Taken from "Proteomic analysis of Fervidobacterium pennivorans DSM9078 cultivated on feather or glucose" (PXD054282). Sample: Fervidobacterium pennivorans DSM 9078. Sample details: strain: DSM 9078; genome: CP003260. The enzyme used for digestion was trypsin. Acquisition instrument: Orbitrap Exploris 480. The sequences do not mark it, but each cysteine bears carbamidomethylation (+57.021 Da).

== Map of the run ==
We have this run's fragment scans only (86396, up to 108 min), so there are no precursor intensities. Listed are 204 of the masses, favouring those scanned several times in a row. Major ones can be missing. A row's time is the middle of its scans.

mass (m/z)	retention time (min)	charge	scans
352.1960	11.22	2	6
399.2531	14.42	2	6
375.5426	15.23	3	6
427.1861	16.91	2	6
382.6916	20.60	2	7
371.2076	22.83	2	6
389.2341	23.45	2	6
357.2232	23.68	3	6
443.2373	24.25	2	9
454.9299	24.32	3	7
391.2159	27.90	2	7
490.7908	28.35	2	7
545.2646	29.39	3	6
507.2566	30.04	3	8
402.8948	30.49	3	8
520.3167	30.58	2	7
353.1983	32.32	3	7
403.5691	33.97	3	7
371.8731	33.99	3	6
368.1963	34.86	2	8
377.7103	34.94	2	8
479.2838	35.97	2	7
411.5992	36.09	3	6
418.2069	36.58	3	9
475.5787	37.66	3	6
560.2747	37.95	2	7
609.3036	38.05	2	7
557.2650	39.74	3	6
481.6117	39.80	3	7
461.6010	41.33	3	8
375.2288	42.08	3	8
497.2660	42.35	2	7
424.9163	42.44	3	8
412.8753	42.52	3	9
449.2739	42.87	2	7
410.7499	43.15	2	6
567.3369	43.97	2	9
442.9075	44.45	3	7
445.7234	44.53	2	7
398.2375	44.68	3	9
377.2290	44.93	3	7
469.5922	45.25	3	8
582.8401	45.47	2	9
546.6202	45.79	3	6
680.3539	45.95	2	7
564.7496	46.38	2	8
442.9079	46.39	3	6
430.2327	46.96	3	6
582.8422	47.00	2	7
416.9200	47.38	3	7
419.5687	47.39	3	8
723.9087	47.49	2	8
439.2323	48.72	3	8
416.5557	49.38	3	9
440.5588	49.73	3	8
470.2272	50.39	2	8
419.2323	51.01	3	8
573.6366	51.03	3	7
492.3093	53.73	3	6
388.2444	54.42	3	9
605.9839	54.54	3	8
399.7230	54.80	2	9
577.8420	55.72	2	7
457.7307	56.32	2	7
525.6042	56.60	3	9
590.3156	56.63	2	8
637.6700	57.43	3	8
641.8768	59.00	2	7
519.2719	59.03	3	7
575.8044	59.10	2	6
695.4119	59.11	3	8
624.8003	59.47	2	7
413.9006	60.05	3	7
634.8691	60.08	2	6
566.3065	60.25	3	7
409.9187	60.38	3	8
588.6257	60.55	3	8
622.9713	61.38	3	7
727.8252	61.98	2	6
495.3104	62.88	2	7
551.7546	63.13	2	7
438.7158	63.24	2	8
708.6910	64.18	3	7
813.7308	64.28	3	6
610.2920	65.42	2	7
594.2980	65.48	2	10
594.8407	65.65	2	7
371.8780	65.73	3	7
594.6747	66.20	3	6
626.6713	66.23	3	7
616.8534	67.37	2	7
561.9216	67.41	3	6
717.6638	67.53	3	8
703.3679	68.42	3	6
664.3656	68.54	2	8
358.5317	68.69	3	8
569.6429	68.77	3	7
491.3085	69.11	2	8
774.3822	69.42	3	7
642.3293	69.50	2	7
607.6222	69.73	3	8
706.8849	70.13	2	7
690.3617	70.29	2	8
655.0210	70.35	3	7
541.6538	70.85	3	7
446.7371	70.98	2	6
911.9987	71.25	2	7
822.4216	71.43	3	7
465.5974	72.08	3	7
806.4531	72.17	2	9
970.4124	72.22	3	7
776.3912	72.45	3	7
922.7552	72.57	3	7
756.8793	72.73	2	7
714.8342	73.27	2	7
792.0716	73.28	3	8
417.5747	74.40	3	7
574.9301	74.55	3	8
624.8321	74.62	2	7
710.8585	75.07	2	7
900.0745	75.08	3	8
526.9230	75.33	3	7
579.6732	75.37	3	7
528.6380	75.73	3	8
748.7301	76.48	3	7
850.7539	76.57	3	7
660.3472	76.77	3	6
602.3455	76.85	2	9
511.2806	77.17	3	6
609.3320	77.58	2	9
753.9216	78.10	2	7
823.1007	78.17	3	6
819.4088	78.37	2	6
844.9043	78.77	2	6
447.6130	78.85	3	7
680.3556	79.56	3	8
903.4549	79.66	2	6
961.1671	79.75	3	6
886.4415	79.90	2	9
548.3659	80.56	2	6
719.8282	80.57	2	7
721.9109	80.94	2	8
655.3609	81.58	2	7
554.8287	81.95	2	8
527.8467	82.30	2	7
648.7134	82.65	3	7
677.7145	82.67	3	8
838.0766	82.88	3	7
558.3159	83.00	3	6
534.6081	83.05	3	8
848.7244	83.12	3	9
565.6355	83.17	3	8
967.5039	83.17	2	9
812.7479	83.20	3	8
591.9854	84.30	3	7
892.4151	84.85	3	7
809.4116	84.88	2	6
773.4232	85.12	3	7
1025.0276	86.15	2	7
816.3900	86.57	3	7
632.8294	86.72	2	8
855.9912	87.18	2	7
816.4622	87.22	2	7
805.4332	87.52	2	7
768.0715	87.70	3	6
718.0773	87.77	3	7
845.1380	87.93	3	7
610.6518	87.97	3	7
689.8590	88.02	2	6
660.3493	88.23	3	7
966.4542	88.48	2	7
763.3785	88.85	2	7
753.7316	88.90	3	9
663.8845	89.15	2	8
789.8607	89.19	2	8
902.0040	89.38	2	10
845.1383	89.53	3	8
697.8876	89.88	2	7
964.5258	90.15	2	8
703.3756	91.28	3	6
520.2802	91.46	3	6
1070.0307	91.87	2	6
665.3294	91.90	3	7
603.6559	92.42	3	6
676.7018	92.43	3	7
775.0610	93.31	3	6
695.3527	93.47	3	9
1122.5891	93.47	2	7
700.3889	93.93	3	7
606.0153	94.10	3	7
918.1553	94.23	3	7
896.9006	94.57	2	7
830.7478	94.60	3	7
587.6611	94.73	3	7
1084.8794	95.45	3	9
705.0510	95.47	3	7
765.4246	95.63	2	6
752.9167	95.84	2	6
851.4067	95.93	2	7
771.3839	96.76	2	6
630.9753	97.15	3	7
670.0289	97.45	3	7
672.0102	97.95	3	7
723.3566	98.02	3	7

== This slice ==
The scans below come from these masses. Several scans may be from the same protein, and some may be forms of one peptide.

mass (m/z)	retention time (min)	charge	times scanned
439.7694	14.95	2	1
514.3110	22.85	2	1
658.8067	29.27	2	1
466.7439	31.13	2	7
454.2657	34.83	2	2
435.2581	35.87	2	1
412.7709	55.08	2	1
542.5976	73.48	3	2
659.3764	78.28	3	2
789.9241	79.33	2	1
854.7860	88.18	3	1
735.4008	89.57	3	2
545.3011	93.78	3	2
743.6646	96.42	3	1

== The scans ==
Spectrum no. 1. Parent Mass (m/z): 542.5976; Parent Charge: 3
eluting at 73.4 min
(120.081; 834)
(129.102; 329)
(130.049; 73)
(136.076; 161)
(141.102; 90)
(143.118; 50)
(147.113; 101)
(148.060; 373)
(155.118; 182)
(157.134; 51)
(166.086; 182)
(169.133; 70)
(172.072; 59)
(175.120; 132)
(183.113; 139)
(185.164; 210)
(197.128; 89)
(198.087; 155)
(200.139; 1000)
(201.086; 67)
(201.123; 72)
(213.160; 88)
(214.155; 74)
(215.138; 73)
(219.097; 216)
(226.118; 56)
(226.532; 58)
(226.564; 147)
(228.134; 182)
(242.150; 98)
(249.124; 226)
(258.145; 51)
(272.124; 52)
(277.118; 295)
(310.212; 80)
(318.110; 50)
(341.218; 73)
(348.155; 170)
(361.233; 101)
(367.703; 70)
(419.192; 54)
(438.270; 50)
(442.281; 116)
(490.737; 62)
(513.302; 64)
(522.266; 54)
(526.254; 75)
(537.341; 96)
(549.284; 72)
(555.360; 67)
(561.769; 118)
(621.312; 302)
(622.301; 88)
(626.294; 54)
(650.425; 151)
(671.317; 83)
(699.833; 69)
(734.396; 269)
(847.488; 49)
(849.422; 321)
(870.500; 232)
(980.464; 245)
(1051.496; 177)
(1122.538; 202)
Peak assignments: 175.120 (y1 +R), 621.312 (y5), 734.396 (y6 +L), 367.703 (y6²⁺), 849.422 (y7 +D), 980.464 (y8 +M), 490.737 (y8²⁺), 1051.496 (y9 +A), 526.254 (y9²⁺), 1122.538 (y10 +A), 561.769 (y10²⁺), 626.294 (y11²⁺ +E), 699.833 (y12²⁺ +F), 228.134 (b2 +NI), 200.139 (a2), 201.086 (EA internal), 249.124 (FE-CO internal), 272.124 (EAA internal), 277.118 (FE internal), 318.110 (AMD internal), 348.155 (FEA internal), 419.192 (FEAA internal), 120.081 (imm F)
Sequence: NIFEAAMDLGCTKR (0.99)
Source protein: ABC-type spermidine/putrescine transport system, permease component I (Ferpe_0170, H9U9X8)

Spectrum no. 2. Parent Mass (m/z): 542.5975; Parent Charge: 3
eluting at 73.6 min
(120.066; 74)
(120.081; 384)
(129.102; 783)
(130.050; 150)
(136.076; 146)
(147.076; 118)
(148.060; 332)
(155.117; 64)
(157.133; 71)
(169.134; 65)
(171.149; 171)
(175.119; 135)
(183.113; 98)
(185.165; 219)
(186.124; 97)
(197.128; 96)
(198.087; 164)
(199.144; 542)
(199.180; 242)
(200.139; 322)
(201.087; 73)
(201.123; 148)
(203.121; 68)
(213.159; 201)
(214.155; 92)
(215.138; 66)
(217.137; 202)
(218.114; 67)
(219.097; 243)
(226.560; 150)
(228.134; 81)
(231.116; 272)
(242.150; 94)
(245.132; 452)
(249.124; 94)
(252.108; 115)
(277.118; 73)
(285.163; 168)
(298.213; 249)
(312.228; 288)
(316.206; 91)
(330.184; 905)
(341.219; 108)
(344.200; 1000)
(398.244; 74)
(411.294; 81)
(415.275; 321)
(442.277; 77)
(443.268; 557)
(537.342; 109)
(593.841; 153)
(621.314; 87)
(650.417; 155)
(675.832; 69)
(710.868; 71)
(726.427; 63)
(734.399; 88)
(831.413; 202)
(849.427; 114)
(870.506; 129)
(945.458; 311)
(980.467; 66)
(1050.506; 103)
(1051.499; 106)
Same precursor as scan 1 and at about the same time. The peaks in common include that scan's b2, y1, y5, y6, y7, y8 and y9.
Peak assignments: 175.119 (y1 +R), 621.314 (y5), 734.399 (y6 +L), 849.427 (y7 +D), 980.467 (y8 +M), 1051.499 (y9 +A), 228.134 (b2 +NI), 831.413 (y7-H2O), 200.139 (a2), 120.081 (imm F)
Sequence: NIFEAAMDLGCTKR (0.90)
Source protein: ABC-type spermidine/putrescine transport system, permease component I (Ferpe_0170, H9U9X8)

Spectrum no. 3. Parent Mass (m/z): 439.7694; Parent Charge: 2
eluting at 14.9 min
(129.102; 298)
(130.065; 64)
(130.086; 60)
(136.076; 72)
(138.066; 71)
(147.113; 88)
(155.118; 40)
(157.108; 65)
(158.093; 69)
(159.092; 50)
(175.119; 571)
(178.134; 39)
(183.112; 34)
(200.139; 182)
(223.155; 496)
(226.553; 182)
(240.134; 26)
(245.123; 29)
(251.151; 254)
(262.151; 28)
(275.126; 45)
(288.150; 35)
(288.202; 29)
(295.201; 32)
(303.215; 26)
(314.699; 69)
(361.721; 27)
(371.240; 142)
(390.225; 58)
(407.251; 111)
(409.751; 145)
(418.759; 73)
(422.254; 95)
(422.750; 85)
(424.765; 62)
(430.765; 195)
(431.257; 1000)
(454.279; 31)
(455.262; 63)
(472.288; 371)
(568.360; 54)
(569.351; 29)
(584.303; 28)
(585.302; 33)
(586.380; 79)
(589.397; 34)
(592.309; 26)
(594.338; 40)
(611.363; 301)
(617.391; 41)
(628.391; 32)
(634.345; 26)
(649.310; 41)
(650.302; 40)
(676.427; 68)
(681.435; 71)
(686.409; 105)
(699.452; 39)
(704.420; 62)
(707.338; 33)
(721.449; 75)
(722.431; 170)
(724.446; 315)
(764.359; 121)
Peak assignments: 175.119 (y1 +R), 262.151 (y2 +S), 472.288 (y4 +PL), 628.391 (y5 +R), 314.699 (y5²⁺), 371.240 (y6²⁺ +I), 251.151 (b2 +HI), 407.251 (b3 +R), 617.391 (b5 +PL), 704.420 (b6 +S), 157.108 (y1-H2O), 158.093 (y1-NH3), 245.123 (y2-NH3), 454.279 (y4-H2O), 455.262 (y4-NH3), 611.363 (y5-NH3), 724.446 (y6-NH3), 390.225 (b3-NH3), 686.409 (b6-H2O), 223.155 (a2), 589.397 (a5), 676.427 (a6), 430.765 (parent-H2O²⁺), 431.257 (parent-NH3²⁺)
Sequence: HIRPLSR (0.99)
Source protein: ABC-type spermidine/putrescine transport system, permease component I (Ferpe_0170, H9U9X8)

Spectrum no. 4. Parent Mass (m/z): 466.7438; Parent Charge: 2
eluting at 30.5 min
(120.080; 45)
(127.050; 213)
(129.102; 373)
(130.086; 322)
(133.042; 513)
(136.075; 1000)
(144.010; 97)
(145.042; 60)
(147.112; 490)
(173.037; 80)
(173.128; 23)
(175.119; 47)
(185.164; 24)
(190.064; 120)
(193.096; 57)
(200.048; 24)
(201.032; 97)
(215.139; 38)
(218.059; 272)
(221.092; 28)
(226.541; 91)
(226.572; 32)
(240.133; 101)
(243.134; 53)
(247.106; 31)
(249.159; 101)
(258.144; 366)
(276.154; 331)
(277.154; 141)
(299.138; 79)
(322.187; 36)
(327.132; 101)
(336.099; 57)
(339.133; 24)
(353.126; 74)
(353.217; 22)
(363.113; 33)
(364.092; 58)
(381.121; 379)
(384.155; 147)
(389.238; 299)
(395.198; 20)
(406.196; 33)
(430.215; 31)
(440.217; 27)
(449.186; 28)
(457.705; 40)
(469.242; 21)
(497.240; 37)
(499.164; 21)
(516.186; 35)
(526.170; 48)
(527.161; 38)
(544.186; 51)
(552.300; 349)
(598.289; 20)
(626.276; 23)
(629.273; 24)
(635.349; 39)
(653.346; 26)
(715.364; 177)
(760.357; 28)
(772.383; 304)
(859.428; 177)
Peak assignments: -
Sequence: unidentified
A peptide near this m/z would explain some peaks: CGYYLEK [z=2] - 147.112 (y1), 218.059 (b2), 276.154 (y2), 381.121 (b3), 389.238 (y3), 544.186 (b4), 552.300 (y4), 715.364 (y5), 772.383 (y6)

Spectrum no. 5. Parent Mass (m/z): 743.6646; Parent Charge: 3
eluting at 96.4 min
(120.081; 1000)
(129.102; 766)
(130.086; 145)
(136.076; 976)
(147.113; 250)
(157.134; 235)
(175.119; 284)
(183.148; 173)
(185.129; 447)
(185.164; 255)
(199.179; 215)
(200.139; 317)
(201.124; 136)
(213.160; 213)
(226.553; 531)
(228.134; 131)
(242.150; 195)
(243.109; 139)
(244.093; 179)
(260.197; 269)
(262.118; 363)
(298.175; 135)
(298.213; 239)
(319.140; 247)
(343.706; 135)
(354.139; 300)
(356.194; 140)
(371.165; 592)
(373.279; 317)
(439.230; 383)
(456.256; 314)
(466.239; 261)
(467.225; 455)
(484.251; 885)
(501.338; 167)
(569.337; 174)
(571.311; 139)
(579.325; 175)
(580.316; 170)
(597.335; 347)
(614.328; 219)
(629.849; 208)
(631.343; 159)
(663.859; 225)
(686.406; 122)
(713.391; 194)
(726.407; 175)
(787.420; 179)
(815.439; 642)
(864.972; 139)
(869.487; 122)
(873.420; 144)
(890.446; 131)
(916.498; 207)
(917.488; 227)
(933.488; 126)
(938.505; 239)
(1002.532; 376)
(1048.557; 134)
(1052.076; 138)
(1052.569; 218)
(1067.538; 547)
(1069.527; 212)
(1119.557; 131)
Peak assignments: -
Sequence: unassigned

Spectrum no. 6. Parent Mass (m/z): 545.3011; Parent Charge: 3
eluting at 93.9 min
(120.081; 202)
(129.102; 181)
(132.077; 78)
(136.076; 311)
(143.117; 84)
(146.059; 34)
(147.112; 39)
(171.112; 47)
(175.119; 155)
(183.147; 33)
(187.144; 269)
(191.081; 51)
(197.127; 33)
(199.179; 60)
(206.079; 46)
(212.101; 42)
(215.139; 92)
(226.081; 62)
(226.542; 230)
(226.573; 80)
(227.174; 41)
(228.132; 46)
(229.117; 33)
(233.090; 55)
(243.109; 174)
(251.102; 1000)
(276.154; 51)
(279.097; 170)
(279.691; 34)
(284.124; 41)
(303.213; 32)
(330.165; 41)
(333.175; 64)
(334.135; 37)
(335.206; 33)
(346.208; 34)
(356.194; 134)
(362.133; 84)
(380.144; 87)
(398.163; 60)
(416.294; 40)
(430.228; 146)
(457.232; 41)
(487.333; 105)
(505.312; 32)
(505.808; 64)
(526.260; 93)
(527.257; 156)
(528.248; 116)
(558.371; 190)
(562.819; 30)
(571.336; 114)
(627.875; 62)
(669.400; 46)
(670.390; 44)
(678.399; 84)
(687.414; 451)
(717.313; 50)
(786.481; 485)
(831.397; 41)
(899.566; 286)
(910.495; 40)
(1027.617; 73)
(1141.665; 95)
Peak assignments: 175.119 (y1 +R), 303.213 (y2 +K), 416.294 (y3 +L), 487.333 (y4 +A), 558.371 (y5 +A), 279.691 (y5²⁺), 687.414 (y6 +E), 786.481 (y7 +V), 899.566 (y8 +L), 1027.617 (y9 +Q), 1141.665 (y10 +N), 571.336 (y10²⁺), 627.875 (y11²⁺ +L), 678.399 (y12²⁺ +T), 279.097 (b2 +DY), 380.144 (b3 +T), 669.400 (y6-H2O), 670.390 (y6-NH3), 335.206 (y6-H2O²⁺), 505.312 (y9-H2O²⁺), 562.819 (y10-NH3²⁺), 362.133 (b3-H2O), 717.313 (b6-H2O), 251.102 (a2), 187.144 (TL-CO internal), 197.127 (TL-H2O internal), 215.139 (TL internal), 228.132 (LN internal), 229.117 (VE internal), 243.109 (NQ internal), 356.194 (LNQ internal), 136.076 (imm Y)
Sequence: DYTLNQLVEAALKR (0.99)
Source protein: Uncharacterized protein (Ferpe_1807, H9UEB7)

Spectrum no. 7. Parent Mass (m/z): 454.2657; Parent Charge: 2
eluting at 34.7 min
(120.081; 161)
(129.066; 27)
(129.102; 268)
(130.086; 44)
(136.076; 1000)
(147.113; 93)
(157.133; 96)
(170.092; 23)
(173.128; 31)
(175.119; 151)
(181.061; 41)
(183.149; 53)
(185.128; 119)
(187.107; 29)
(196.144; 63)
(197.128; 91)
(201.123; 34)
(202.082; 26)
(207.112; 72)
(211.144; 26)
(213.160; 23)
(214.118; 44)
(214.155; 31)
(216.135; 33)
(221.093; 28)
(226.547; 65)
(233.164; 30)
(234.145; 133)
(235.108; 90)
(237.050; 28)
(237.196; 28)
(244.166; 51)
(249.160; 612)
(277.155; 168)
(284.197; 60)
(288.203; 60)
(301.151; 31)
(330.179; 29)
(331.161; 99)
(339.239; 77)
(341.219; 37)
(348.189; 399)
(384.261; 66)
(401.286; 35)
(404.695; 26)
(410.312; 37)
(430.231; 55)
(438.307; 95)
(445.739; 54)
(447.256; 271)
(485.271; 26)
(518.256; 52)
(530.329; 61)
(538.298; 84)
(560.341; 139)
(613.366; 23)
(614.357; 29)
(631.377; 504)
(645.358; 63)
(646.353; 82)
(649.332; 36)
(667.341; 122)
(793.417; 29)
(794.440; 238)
Peak assignments: 147.113 (y1 +K), 234.145 (y2 +S), 447.256 (y4 +VN), 631.377 (y6 +AI), 794.440 (y7 +Y), 277.155 (b2 +IY), 348.189 (b3 +A), 560.341 (b5 +IV), 129.102 (y1-H2O), 130.086 (y1-NH3), 216.135 (y2-H2O), 331.161 (y3-NH3), 430.231 (y4-NH3), 613.366 (y6-H2O), 330.179 (b3-H2O), 249.160 (a2), 157.133 (AI-CO internal), 185.128 (AI internal), 202.082 (NS internal), 207.112 (YA-CO internal), 213.160 (IV internal), 214.118 (VN internal), 235.108 (YA internal), 284.197 (AIV internal), 301.151 (VNS internal), 136.076 (imm Y)
Sequence: IYAIVNSK (0.99)
Source protein: Uncharacterized protein (Ferpe_1807, H9UEB7)

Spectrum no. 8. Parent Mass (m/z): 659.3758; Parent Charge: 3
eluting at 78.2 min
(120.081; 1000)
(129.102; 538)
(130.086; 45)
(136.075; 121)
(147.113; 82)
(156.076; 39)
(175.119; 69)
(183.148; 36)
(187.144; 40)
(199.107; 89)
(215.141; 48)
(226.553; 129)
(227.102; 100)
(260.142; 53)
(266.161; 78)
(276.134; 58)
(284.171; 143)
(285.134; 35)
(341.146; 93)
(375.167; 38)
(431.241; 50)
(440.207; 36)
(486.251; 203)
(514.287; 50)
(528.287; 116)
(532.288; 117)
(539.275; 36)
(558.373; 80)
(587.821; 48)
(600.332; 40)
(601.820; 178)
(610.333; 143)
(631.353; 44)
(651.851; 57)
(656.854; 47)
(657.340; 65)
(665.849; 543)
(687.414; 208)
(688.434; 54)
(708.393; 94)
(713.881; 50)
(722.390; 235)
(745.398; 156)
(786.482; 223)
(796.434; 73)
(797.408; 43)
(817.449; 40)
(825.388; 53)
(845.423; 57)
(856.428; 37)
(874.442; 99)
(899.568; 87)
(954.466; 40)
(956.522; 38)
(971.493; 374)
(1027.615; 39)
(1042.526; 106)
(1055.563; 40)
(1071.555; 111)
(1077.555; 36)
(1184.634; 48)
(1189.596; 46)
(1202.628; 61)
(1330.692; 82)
Compared with scan 6, this peptide measures about 342.22 Da heavier. Shared peaks include that scan's y1, y5, y6, y7, y8 and y9.
Peak assignments: 175.119 (y1 +R), 558.373 (y5), 687.414 (y6 +E), 786.482 (y7 +V), 899.568 (y8 +L), 1027.615 (y9 +Q), 817.449 (y14²⁺), 215.141 (b2 +LT), 1077.555 (b9), 539.275 (b9²⁺), 745.398 (b13²⁺), 187.144 (a2), 136.075 (imm Y)
Sequence: LTKDYTLNQLVEAALKR (0.99)
Source protein: Uncharacterized protein (Ferpe_1807, H9UEB7)

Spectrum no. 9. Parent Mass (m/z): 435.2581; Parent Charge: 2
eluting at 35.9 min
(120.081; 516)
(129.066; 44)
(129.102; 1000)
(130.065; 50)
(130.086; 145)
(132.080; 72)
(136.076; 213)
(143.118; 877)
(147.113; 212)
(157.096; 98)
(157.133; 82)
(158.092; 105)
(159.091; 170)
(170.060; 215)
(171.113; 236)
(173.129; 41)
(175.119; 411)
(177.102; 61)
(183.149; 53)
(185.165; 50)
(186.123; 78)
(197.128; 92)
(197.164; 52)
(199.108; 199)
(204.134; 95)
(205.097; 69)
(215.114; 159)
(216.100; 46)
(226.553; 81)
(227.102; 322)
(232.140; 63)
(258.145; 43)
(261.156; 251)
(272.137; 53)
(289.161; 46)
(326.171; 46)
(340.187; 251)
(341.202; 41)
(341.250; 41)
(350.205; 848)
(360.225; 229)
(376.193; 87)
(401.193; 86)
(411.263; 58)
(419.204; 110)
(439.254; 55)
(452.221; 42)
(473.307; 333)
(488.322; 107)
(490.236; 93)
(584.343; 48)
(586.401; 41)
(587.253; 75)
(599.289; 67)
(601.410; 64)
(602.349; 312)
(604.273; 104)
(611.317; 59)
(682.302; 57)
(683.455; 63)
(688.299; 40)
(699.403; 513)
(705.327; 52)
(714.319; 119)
Peak assignments: 147.113 (y1 +K), 204.134 (y2 +G), 261.156 (y3 +G), 360.225 (y4 +V), 473.307 (y5 +L), 602.349 (y6 +E), 699.403 (y7 +P), 350.205 (y7²⁺), 171.113 (b2 +AV), 129.102 (y1-H2O), 130.086 (y1-NH3), 186.123 (y2-H2O), 584.343 (y6-H2O), 341.202 (y7-H2O²⁺), 143.118 (a2), 157.096 (VG internal), 197.128 (VP internal), 199.108 (PE-CO internal), 227.102 (PE internal), 326.171 (VPE internal), 340.187 (PEL internal), 439.254 (VPEL internal)
Sequence: AVPELVGGK (0.99)
Source protein: ABC-type spermidine/putrescine transport system, permease component I (Ferpe_0170, H9U9X8)

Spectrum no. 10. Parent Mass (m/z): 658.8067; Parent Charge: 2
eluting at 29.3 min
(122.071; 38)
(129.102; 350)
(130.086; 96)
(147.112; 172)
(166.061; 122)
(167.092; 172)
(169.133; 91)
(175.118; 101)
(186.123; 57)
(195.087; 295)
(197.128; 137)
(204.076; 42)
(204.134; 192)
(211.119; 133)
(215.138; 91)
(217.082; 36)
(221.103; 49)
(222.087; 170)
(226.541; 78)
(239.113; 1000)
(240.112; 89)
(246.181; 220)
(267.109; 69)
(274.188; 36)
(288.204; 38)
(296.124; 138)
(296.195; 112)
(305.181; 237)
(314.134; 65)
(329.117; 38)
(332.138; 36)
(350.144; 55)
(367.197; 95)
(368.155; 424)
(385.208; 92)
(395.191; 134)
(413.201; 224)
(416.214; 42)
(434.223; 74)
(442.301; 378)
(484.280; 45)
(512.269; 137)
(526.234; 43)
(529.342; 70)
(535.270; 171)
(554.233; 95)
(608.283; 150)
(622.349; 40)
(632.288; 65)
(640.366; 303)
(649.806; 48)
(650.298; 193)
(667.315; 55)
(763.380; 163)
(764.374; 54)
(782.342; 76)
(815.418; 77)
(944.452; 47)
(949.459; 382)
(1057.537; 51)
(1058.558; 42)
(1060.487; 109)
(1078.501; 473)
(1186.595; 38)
Peak assignments: 147.112 (y1 +K), 204.134 (y2 +G), 305.181 (y3 +T), 434.223 (y4 +E), 535.270 (y5 +T), 650.298 (y6 +D), 763.380 (y7 +I), 949.459 (y8 +W), 1078.501 (y9 +E), 608.283 (y10²⁺ +H), 239.113 (b2 +TH), 368.155 (b3 +E), 554.233 (b4 +W), 667.315 (b5 +I), 782.342 (b6 +D), 129.102 (y1-H2O), 130.086 (y1-NH3), 186.123 (y2-H2O), 416.214 (y4-H2O), 632.288 (y6-H2O), 1060.487 (y9-H2O), 221.103 (b2-H2O), 350.144 (b3-H2O), 211.119 (a2), 649.806 (parent-H2O²⁺), 217.082 (DT internal), 267.109 (HE internal)
Sequence: THEWIDTETGK (0.99)
Source protein: Glycine cleavage system H protein (gcvH, H9UCW2)

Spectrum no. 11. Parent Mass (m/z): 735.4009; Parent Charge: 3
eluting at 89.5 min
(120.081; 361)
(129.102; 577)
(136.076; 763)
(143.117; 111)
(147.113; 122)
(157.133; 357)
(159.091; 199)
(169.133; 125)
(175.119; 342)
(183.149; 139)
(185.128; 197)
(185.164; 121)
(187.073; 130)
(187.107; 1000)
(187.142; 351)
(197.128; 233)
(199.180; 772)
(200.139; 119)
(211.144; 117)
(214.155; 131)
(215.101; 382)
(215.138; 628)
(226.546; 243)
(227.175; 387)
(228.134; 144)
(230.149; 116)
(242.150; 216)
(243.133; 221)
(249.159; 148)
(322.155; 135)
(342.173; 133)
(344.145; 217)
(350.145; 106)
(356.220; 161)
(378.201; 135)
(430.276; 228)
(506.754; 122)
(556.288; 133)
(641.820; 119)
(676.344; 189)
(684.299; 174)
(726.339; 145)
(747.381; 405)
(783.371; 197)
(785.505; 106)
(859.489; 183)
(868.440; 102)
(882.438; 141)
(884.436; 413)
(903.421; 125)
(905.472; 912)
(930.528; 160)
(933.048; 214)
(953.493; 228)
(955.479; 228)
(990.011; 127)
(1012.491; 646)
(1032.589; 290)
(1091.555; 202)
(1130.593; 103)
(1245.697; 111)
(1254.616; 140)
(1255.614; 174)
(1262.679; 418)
Peak assignments: 147.113 (y1 +K), 684.299 (y5), 783.371 (y6 +V), 882.438 (y7 +V), 1262.679 (y11), 227.175 (b2 +II), 356.220 (b3 +E), 129.102 (y1-H2O), 199.180 (a2), 136.076 (imm Y)
Sequence: IIEIDETKPIVAVVMDQYK (0.99)
Source protein: Uncharacterized protein (Ferpe_1807, H9UEB7)

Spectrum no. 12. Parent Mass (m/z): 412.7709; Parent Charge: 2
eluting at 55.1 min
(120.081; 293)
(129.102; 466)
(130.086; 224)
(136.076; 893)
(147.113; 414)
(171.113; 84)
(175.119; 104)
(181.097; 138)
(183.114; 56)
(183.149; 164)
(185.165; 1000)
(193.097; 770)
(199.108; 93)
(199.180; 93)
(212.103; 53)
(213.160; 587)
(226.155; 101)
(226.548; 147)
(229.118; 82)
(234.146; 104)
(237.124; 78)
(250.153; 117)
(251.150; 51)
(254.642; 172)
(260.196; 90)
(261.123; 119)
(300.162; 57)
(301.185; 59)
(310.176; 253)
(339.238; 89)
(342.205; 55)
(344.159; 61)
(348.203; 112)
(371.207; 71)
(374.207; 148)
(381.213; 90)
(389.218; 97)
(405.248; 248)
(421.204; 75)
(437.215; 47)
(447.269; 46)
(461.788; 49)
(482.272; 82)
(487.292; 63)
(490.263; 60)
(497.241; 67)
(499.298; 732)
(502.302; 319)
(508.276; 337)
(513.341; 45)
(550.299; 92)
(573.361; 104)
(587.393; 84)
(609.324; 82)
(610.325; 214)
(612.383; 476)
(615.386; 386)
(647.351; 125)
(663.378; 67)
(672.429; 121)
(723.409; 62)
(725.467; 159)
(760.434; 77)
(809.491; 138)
Peak assignments: 175.119 (y1 +R), 499.298 (y4 +PNI), 250.153 (y4²⁺), 612.383 (y5 +L), 725.467 (y6 +L), 213.160 (b2 +VL), 482.272 (y4-NH3), 185.165 (a2)
Sequence: VLLPNIR (0.95)
Source protein: ABC-type spermidine/putrescine transport system, permease component I (Ferpe_0170, H9U9X8)
Further peaks fit a co-eluting peptide: KPYILLPTYK [z=3] - 147.113 (y1), 226.155 (b2), 310.176 (y2), 389.218 (b3), 502.302 (b4), 508.276 (y4), 615.386 (b5)

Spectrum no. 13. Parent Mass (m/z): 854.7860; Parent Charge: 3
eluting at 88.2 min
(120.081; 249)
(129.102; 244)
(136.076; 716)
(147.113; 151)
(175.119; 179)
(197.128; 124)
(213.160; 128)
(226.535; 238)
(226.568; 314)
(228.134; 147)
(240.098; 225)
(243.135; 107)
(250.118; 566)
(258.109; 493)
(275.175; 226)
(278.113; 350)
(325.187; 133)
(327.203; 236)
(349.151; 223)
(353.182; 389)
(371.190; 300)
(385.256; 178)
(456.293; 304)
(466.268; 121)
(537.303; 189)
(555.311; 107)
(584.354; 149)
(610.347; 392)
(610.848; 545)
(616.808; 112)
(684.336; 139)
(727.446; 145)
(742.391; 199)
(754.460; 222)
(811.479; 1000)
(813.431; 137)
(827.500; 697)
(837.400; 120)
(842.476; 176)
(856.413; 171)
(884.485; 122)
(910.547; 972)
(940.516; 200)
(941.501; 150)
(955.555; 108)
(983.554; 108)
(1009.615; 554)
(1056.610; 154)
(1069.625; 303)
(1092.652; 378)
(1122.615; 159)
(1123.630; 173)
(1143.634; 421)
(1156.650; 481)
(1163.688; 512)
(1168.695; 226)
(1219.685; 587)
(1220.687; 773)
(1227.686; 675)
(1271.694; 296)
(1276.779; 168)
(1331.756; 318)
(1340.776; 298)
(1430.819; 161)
Peak assignments: 147.113 (y1 +K), 827.500 (y8), 1069.625 (y10 +EL), 1168.695 (y11 +V), 1331.756 (y12 +Y), 1430.819 (y13 +V), 278.113 (b2 +NY), 349.151 (b3 +A), 129.102 (y1-H2O), 250.118 (a2), 136.076 (imm Y)
Sequence: NYAQEQLGDIVYVELPAVGKEVK (0.90)
Source protein: Glycine cleavage system H protein (gcvH, H9UCW2)

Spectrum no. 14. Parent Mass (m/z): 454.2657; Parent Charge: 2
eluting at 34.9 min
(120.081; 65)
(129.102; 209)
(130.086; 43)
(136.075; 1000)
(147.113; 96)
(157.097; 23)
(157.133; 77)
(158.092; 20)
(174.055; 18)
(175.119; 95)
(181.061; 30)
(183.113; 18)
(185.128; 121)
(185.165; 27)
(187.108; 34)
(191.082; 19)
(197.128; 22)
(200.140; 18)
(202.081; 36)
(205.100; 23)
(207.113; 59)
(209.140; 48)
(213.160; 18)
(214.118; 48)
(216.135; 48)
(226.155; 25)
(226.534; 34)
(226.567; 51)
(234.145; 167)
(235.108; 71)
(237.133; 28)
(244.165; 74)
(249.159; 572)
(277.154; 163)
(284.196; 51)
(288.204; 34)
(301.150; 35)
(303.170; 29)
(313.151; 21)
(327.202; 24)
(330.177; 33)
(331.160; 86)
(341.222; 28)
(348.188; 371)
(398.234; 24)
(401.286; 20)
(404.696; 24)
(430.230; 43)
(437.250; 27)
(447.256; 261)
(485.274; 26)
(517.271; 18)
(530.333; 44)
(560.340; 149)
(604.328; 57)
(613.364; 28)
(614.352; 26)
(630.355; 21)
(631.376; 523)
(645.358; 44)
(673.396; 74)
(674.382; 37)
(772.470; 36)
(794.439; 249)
Same precursor as scan 7 and at about the same time. Recurring here: that scan's b2, b3, b5, y1, y2, y4, y6 and y7.
Peak assignments: 147.113 (y1 +K), 234.145 (y2 +S), 447.256 (y4 +VN), 631.376 (y6 +AI), 794.439 (y7 +Y), 277.154 (b2 +IY), 348.188 (b3 +A), 560.340 (b5 +IV), 674.382 (b6 +N), 129.102 (y1-H2O), 130.086 (y1-NH3), 216.135 (y2-H2O), 331.160 (y3-NH3), 430.230 (y4-NH3), 613.364 (y6-H2O), 614.352 (y6-NH3), 330.177 (b3-H2O), 249.159 (a2), 157.133 (AI-CO internal), 185.128 (AI internal), 185.165 (IV-CO internal), 202.081 (NS internal), 207.113 (YA-CO internal), 213.160 (IV internal), 214.118 (VN internal), 235.108 (YA internal), 284.196 (AIV internal), 301.150 (VNS internal), 327.202 (IVN internal), 136.075 (imm Y)
Sequence: IYAIVNSK (0.99)
Source protein: Uncharacterized protein (Ferpe_1807, H9UEB7)

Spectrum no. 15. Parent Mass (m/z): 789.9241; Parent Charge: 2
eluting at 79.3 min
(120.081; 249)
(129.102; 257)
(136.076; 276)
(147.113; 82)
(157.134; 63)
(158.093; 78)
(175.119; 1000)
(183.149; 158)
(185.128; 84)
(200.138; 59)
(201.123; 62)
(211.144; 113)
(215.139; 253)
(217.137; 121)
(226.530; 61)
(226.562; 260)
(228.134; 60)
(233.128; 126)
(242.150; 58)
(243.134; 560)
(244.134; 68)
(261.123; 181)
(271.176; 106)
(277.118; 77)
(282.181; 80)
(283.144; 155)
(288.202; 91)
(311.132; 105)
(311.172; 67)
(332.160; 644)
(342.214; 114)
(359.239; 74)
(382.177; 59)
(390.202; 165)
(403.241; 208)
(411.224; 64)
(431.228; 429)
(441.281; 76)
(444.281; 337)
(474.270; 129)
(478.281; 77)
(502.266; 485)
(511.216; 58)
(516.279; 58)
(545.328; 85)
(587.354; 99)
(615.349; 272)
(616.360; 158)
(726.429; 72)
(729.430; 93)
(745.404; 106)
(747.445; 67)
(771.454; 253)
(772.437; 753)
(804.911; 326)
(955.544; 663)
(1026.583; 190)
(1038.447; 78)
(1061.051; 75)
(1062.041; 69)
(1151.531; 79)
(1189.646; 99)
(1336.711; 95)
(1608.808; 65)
Peak assignments: 147.113 (y1 +K), 444.281 (y4 +PSI), 545.328 (y5 +T), 616.360 (y6 +A), 745.404 (y7 +E), 955.544 (y9 +PI), 478.281 (y9²⁺), 1026.583 (y10 +A), 1189.646 (y11 +Y), 1336.711 (y12 +F), 243.134 (b2 +IE), 390.202 (b3 +F), 129.102 (y1-H2O), 215.139 (a2), 282.181 (API internal), 332.160 (YAP internal), 382.177 (FYA internal), 411.224 (APIE internal), 511.216 (EFYA internal), 120.081 (imm F), 136.076 (imm Y)
Sequence: IEFYAPIEATPSIK (0.99)
Source protein: Uncharacterized protein (Ferpe_1807, H9UEB7)

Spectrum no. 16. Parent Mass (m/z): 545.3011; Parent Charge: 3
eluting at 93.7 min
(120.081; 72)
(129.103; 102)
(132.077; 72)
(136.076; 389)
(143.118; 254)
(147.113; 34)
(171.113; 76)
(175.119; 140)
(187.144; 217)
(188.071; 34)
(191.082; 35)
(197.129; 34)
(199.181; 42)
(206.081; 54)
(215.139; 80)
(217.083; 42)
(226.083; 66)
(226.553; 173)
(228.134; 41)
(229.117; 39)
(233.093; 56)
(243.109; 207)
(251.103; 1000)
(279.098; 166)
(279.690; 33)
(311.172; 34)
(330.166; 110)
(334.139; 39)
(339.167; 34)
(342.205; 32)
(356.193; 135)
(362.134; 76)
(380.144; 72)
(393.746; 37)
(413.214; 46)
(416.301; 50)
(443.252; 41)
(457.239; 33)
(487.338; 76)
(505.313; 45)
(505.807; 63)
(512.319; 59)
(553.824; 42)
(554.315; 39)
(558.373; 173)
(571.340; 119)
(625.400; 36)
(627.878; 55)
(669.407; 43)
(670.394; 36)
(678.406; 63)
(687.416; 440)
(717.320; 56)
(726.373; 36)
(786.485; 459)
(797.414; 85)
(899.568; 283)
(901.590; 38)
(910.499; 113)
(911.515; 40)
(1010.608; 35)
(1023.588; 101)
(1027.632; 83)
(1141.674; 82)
Same precursor as scan 6 and at about the same time. Recurring here: scan 6's y6, y7, y8, y9, y10, y10²⁺, y11²⁺ and y12²⁺.
Peak assignments: 175.119 (y1 +R), 416.301 (y3 +LK), 487.338 (y4 +A), 558.373 (y5 +A), 279.690 (y5²⁺), 687.416 (y6 +E), 786.485 (y7 +V), 393.746 (y7²⁺), 899.568 (y8 +L), 1027.632 (y9 +Q), 1141.674 (y10 +N), 571.340 (y10²⁺), 627.878 (y11²⁺ +L), 678.406 (y12²⁺ +T), 279.098 (b2 +DY), 380.144 (b3 +T), 669.407 (y6-H2O), 670.394 (y6-NH3), 1010.608 (y9-NH3), 505.313 (y9-H2O²⁺), 505.807 (y9-NH3²⁺), 362.134 (b3-H2O), 717.320 (b6-H2O), 251.103 (a2), 187.144 (TL-CO internal), 197.129 (TL-H2O internal), 215.139 (TL internal), 228.134 (LN internal), 229.117 (VE internal), 243.109 (NQ internal), 342.205 (LVE internal), 356.193 (LNQ internal), 457.239 (TLNQ internal), 136.076 (imm Y)
Sequence: DYTLNQLVEAALKR (0.99)
Source protein: Uncharacterized protein (Ferpe_1807, H9UEB7)
Further peaks fit a co-eluting peptide: AVTDLIILAEALHEK [z=3] - 147.113 (y1), 171.113 (b2), 413.214 (y3), 797.414 (y7), 910.499 (y8), 1023.588 (y9)

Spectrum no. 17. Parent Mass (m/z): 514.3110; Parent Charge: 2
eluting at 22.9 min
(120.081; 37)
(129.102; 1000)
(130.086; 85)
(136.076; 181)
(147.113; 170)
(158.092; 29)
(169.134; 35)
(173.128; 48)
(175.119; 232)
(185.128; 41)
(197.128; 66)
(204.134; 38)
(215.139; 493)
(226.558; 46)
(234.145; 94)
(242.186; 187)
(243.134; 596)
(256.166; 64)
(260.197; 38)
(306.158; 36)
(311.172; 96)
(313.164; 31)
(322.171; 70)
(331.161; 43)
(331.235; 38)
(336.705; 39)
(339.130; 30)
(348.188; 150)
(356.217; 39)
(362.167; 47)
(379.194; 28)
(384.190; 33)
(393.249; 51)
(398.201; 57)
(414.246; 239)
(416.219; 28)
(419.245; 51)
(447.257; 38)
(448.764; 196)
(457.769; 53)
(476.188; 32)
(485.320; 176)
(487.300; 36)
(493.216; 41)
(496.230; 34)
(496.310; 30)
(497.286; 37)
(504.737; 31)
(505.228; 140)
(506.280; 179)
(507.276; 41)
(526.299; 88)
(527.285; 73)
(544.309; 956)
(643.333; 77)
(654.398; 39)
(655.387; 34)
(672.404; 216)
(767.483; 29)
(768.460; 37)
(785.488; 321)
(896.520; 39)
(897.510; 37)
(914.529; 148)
Peak assignments: 147.113 (y1 +K), 234.145 (y2 +S), 348.188 (y3 +N), 447.257 (y4 +V), 544.309 (y5 +P), 672.404 (y6 +K), 336.705 (y6²⁺), 785.488 (y7 +L), 393.249 (y7²⁺), 914.529 (y8 +E), 457.769 (y8²⁺), 243.134 (b2 +IE), 356.217 (b3 +L), 129.102 (y1-H2O), 130.086 (y1-NH3), 331.161 (y3-NH3), 526.299 (y5-H2O), 527.285 (y5-NH3), 654.398 (y6-H2O), 767.483 (y7-H2O), 768.460 (y7-NH3), 896.520 (y8-H2O), 897.510 (y8-NH3), 448.764 (y8-H2O²⁺), 215.139 (a2), 169.134 (PV-CO internal), 197.128 (PV internal), 242.186 (LK internal), 311.172 (PVN internal), 398.201 (PVNS internal)
Sequence: IELKPVNSK (0.99)
Source protein: Uncharacterized protein (Ferpe_1807, H9UEB7)

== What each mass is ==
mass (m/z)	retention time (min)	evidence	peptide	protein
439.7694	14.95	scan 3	HIRPLSR	ABC-type spermidine/putrescine transport system, permease component I (H9U9X8)
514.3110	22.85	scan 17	IELKPVNSK	Uncharacterized protein (H9UEB7)
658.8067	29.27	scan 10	THEWIDTETGK	gcvH
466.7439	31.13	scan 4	unassigned	-
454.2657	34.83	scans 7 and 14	IYAIVNSK	Uncharacterized protein (H9UEB7)
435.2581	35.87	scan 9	AVPELVGGK	ABC-type spermidine/putrescine transport system, permease component I (H9U9X8)
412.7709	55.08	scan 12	VLLPNIR	ABC-type spermidine/putrescine transport system, permease component I (H9U9X8)
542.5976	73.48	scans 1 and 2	NIFEAAMDLGCTKR	ABC-type spermidine/putrescine transport system, permease component I (H9U9X8)
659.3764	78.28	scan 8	LTKDYTLNQLVEAALKR	Uncharacterized protein (H9UEB7)
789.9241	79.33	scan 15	IEFYAPIEATPSIK	Uncharacterized protein (H9UEB7)
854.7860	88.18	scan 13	NYAQEQLGDIVYVELPAVGKEVK	gcvH
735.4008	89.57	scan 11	IIEIDETKPIVAVVMDQYK	Uncharacterized protein (H9UEB7)
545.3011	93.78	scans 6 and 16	DYTLNQLVEAALKR	Uncharacterized protein (H9UEB7)
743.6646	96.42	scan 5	unassigned	-

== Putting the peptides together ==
- Scans 1, 2, 3, 9 and 12: 4 peptides of ABC-type spermidine/putrescine transport system, permease component I (Ferpe_0170, H9U9X8). These scans cover residues 6-12, 183-196, 202-208 and 227-235 of its 285 residues.
- Scans 6, 7, 8, 11, 14, 15, 16 and 17: 6 peptides of Uncharacterized protein (Ferpe_1807, H9UEB7). These scans cover residues 34-42, 49-62 and 98-141 of its 169 residues.
- Scans 10 and 13: 2 peptides of Glycine cleavage system H protein (gcvH, H9UCW2). These scans cover residues 7-17 and 22-44 of its 117 residues.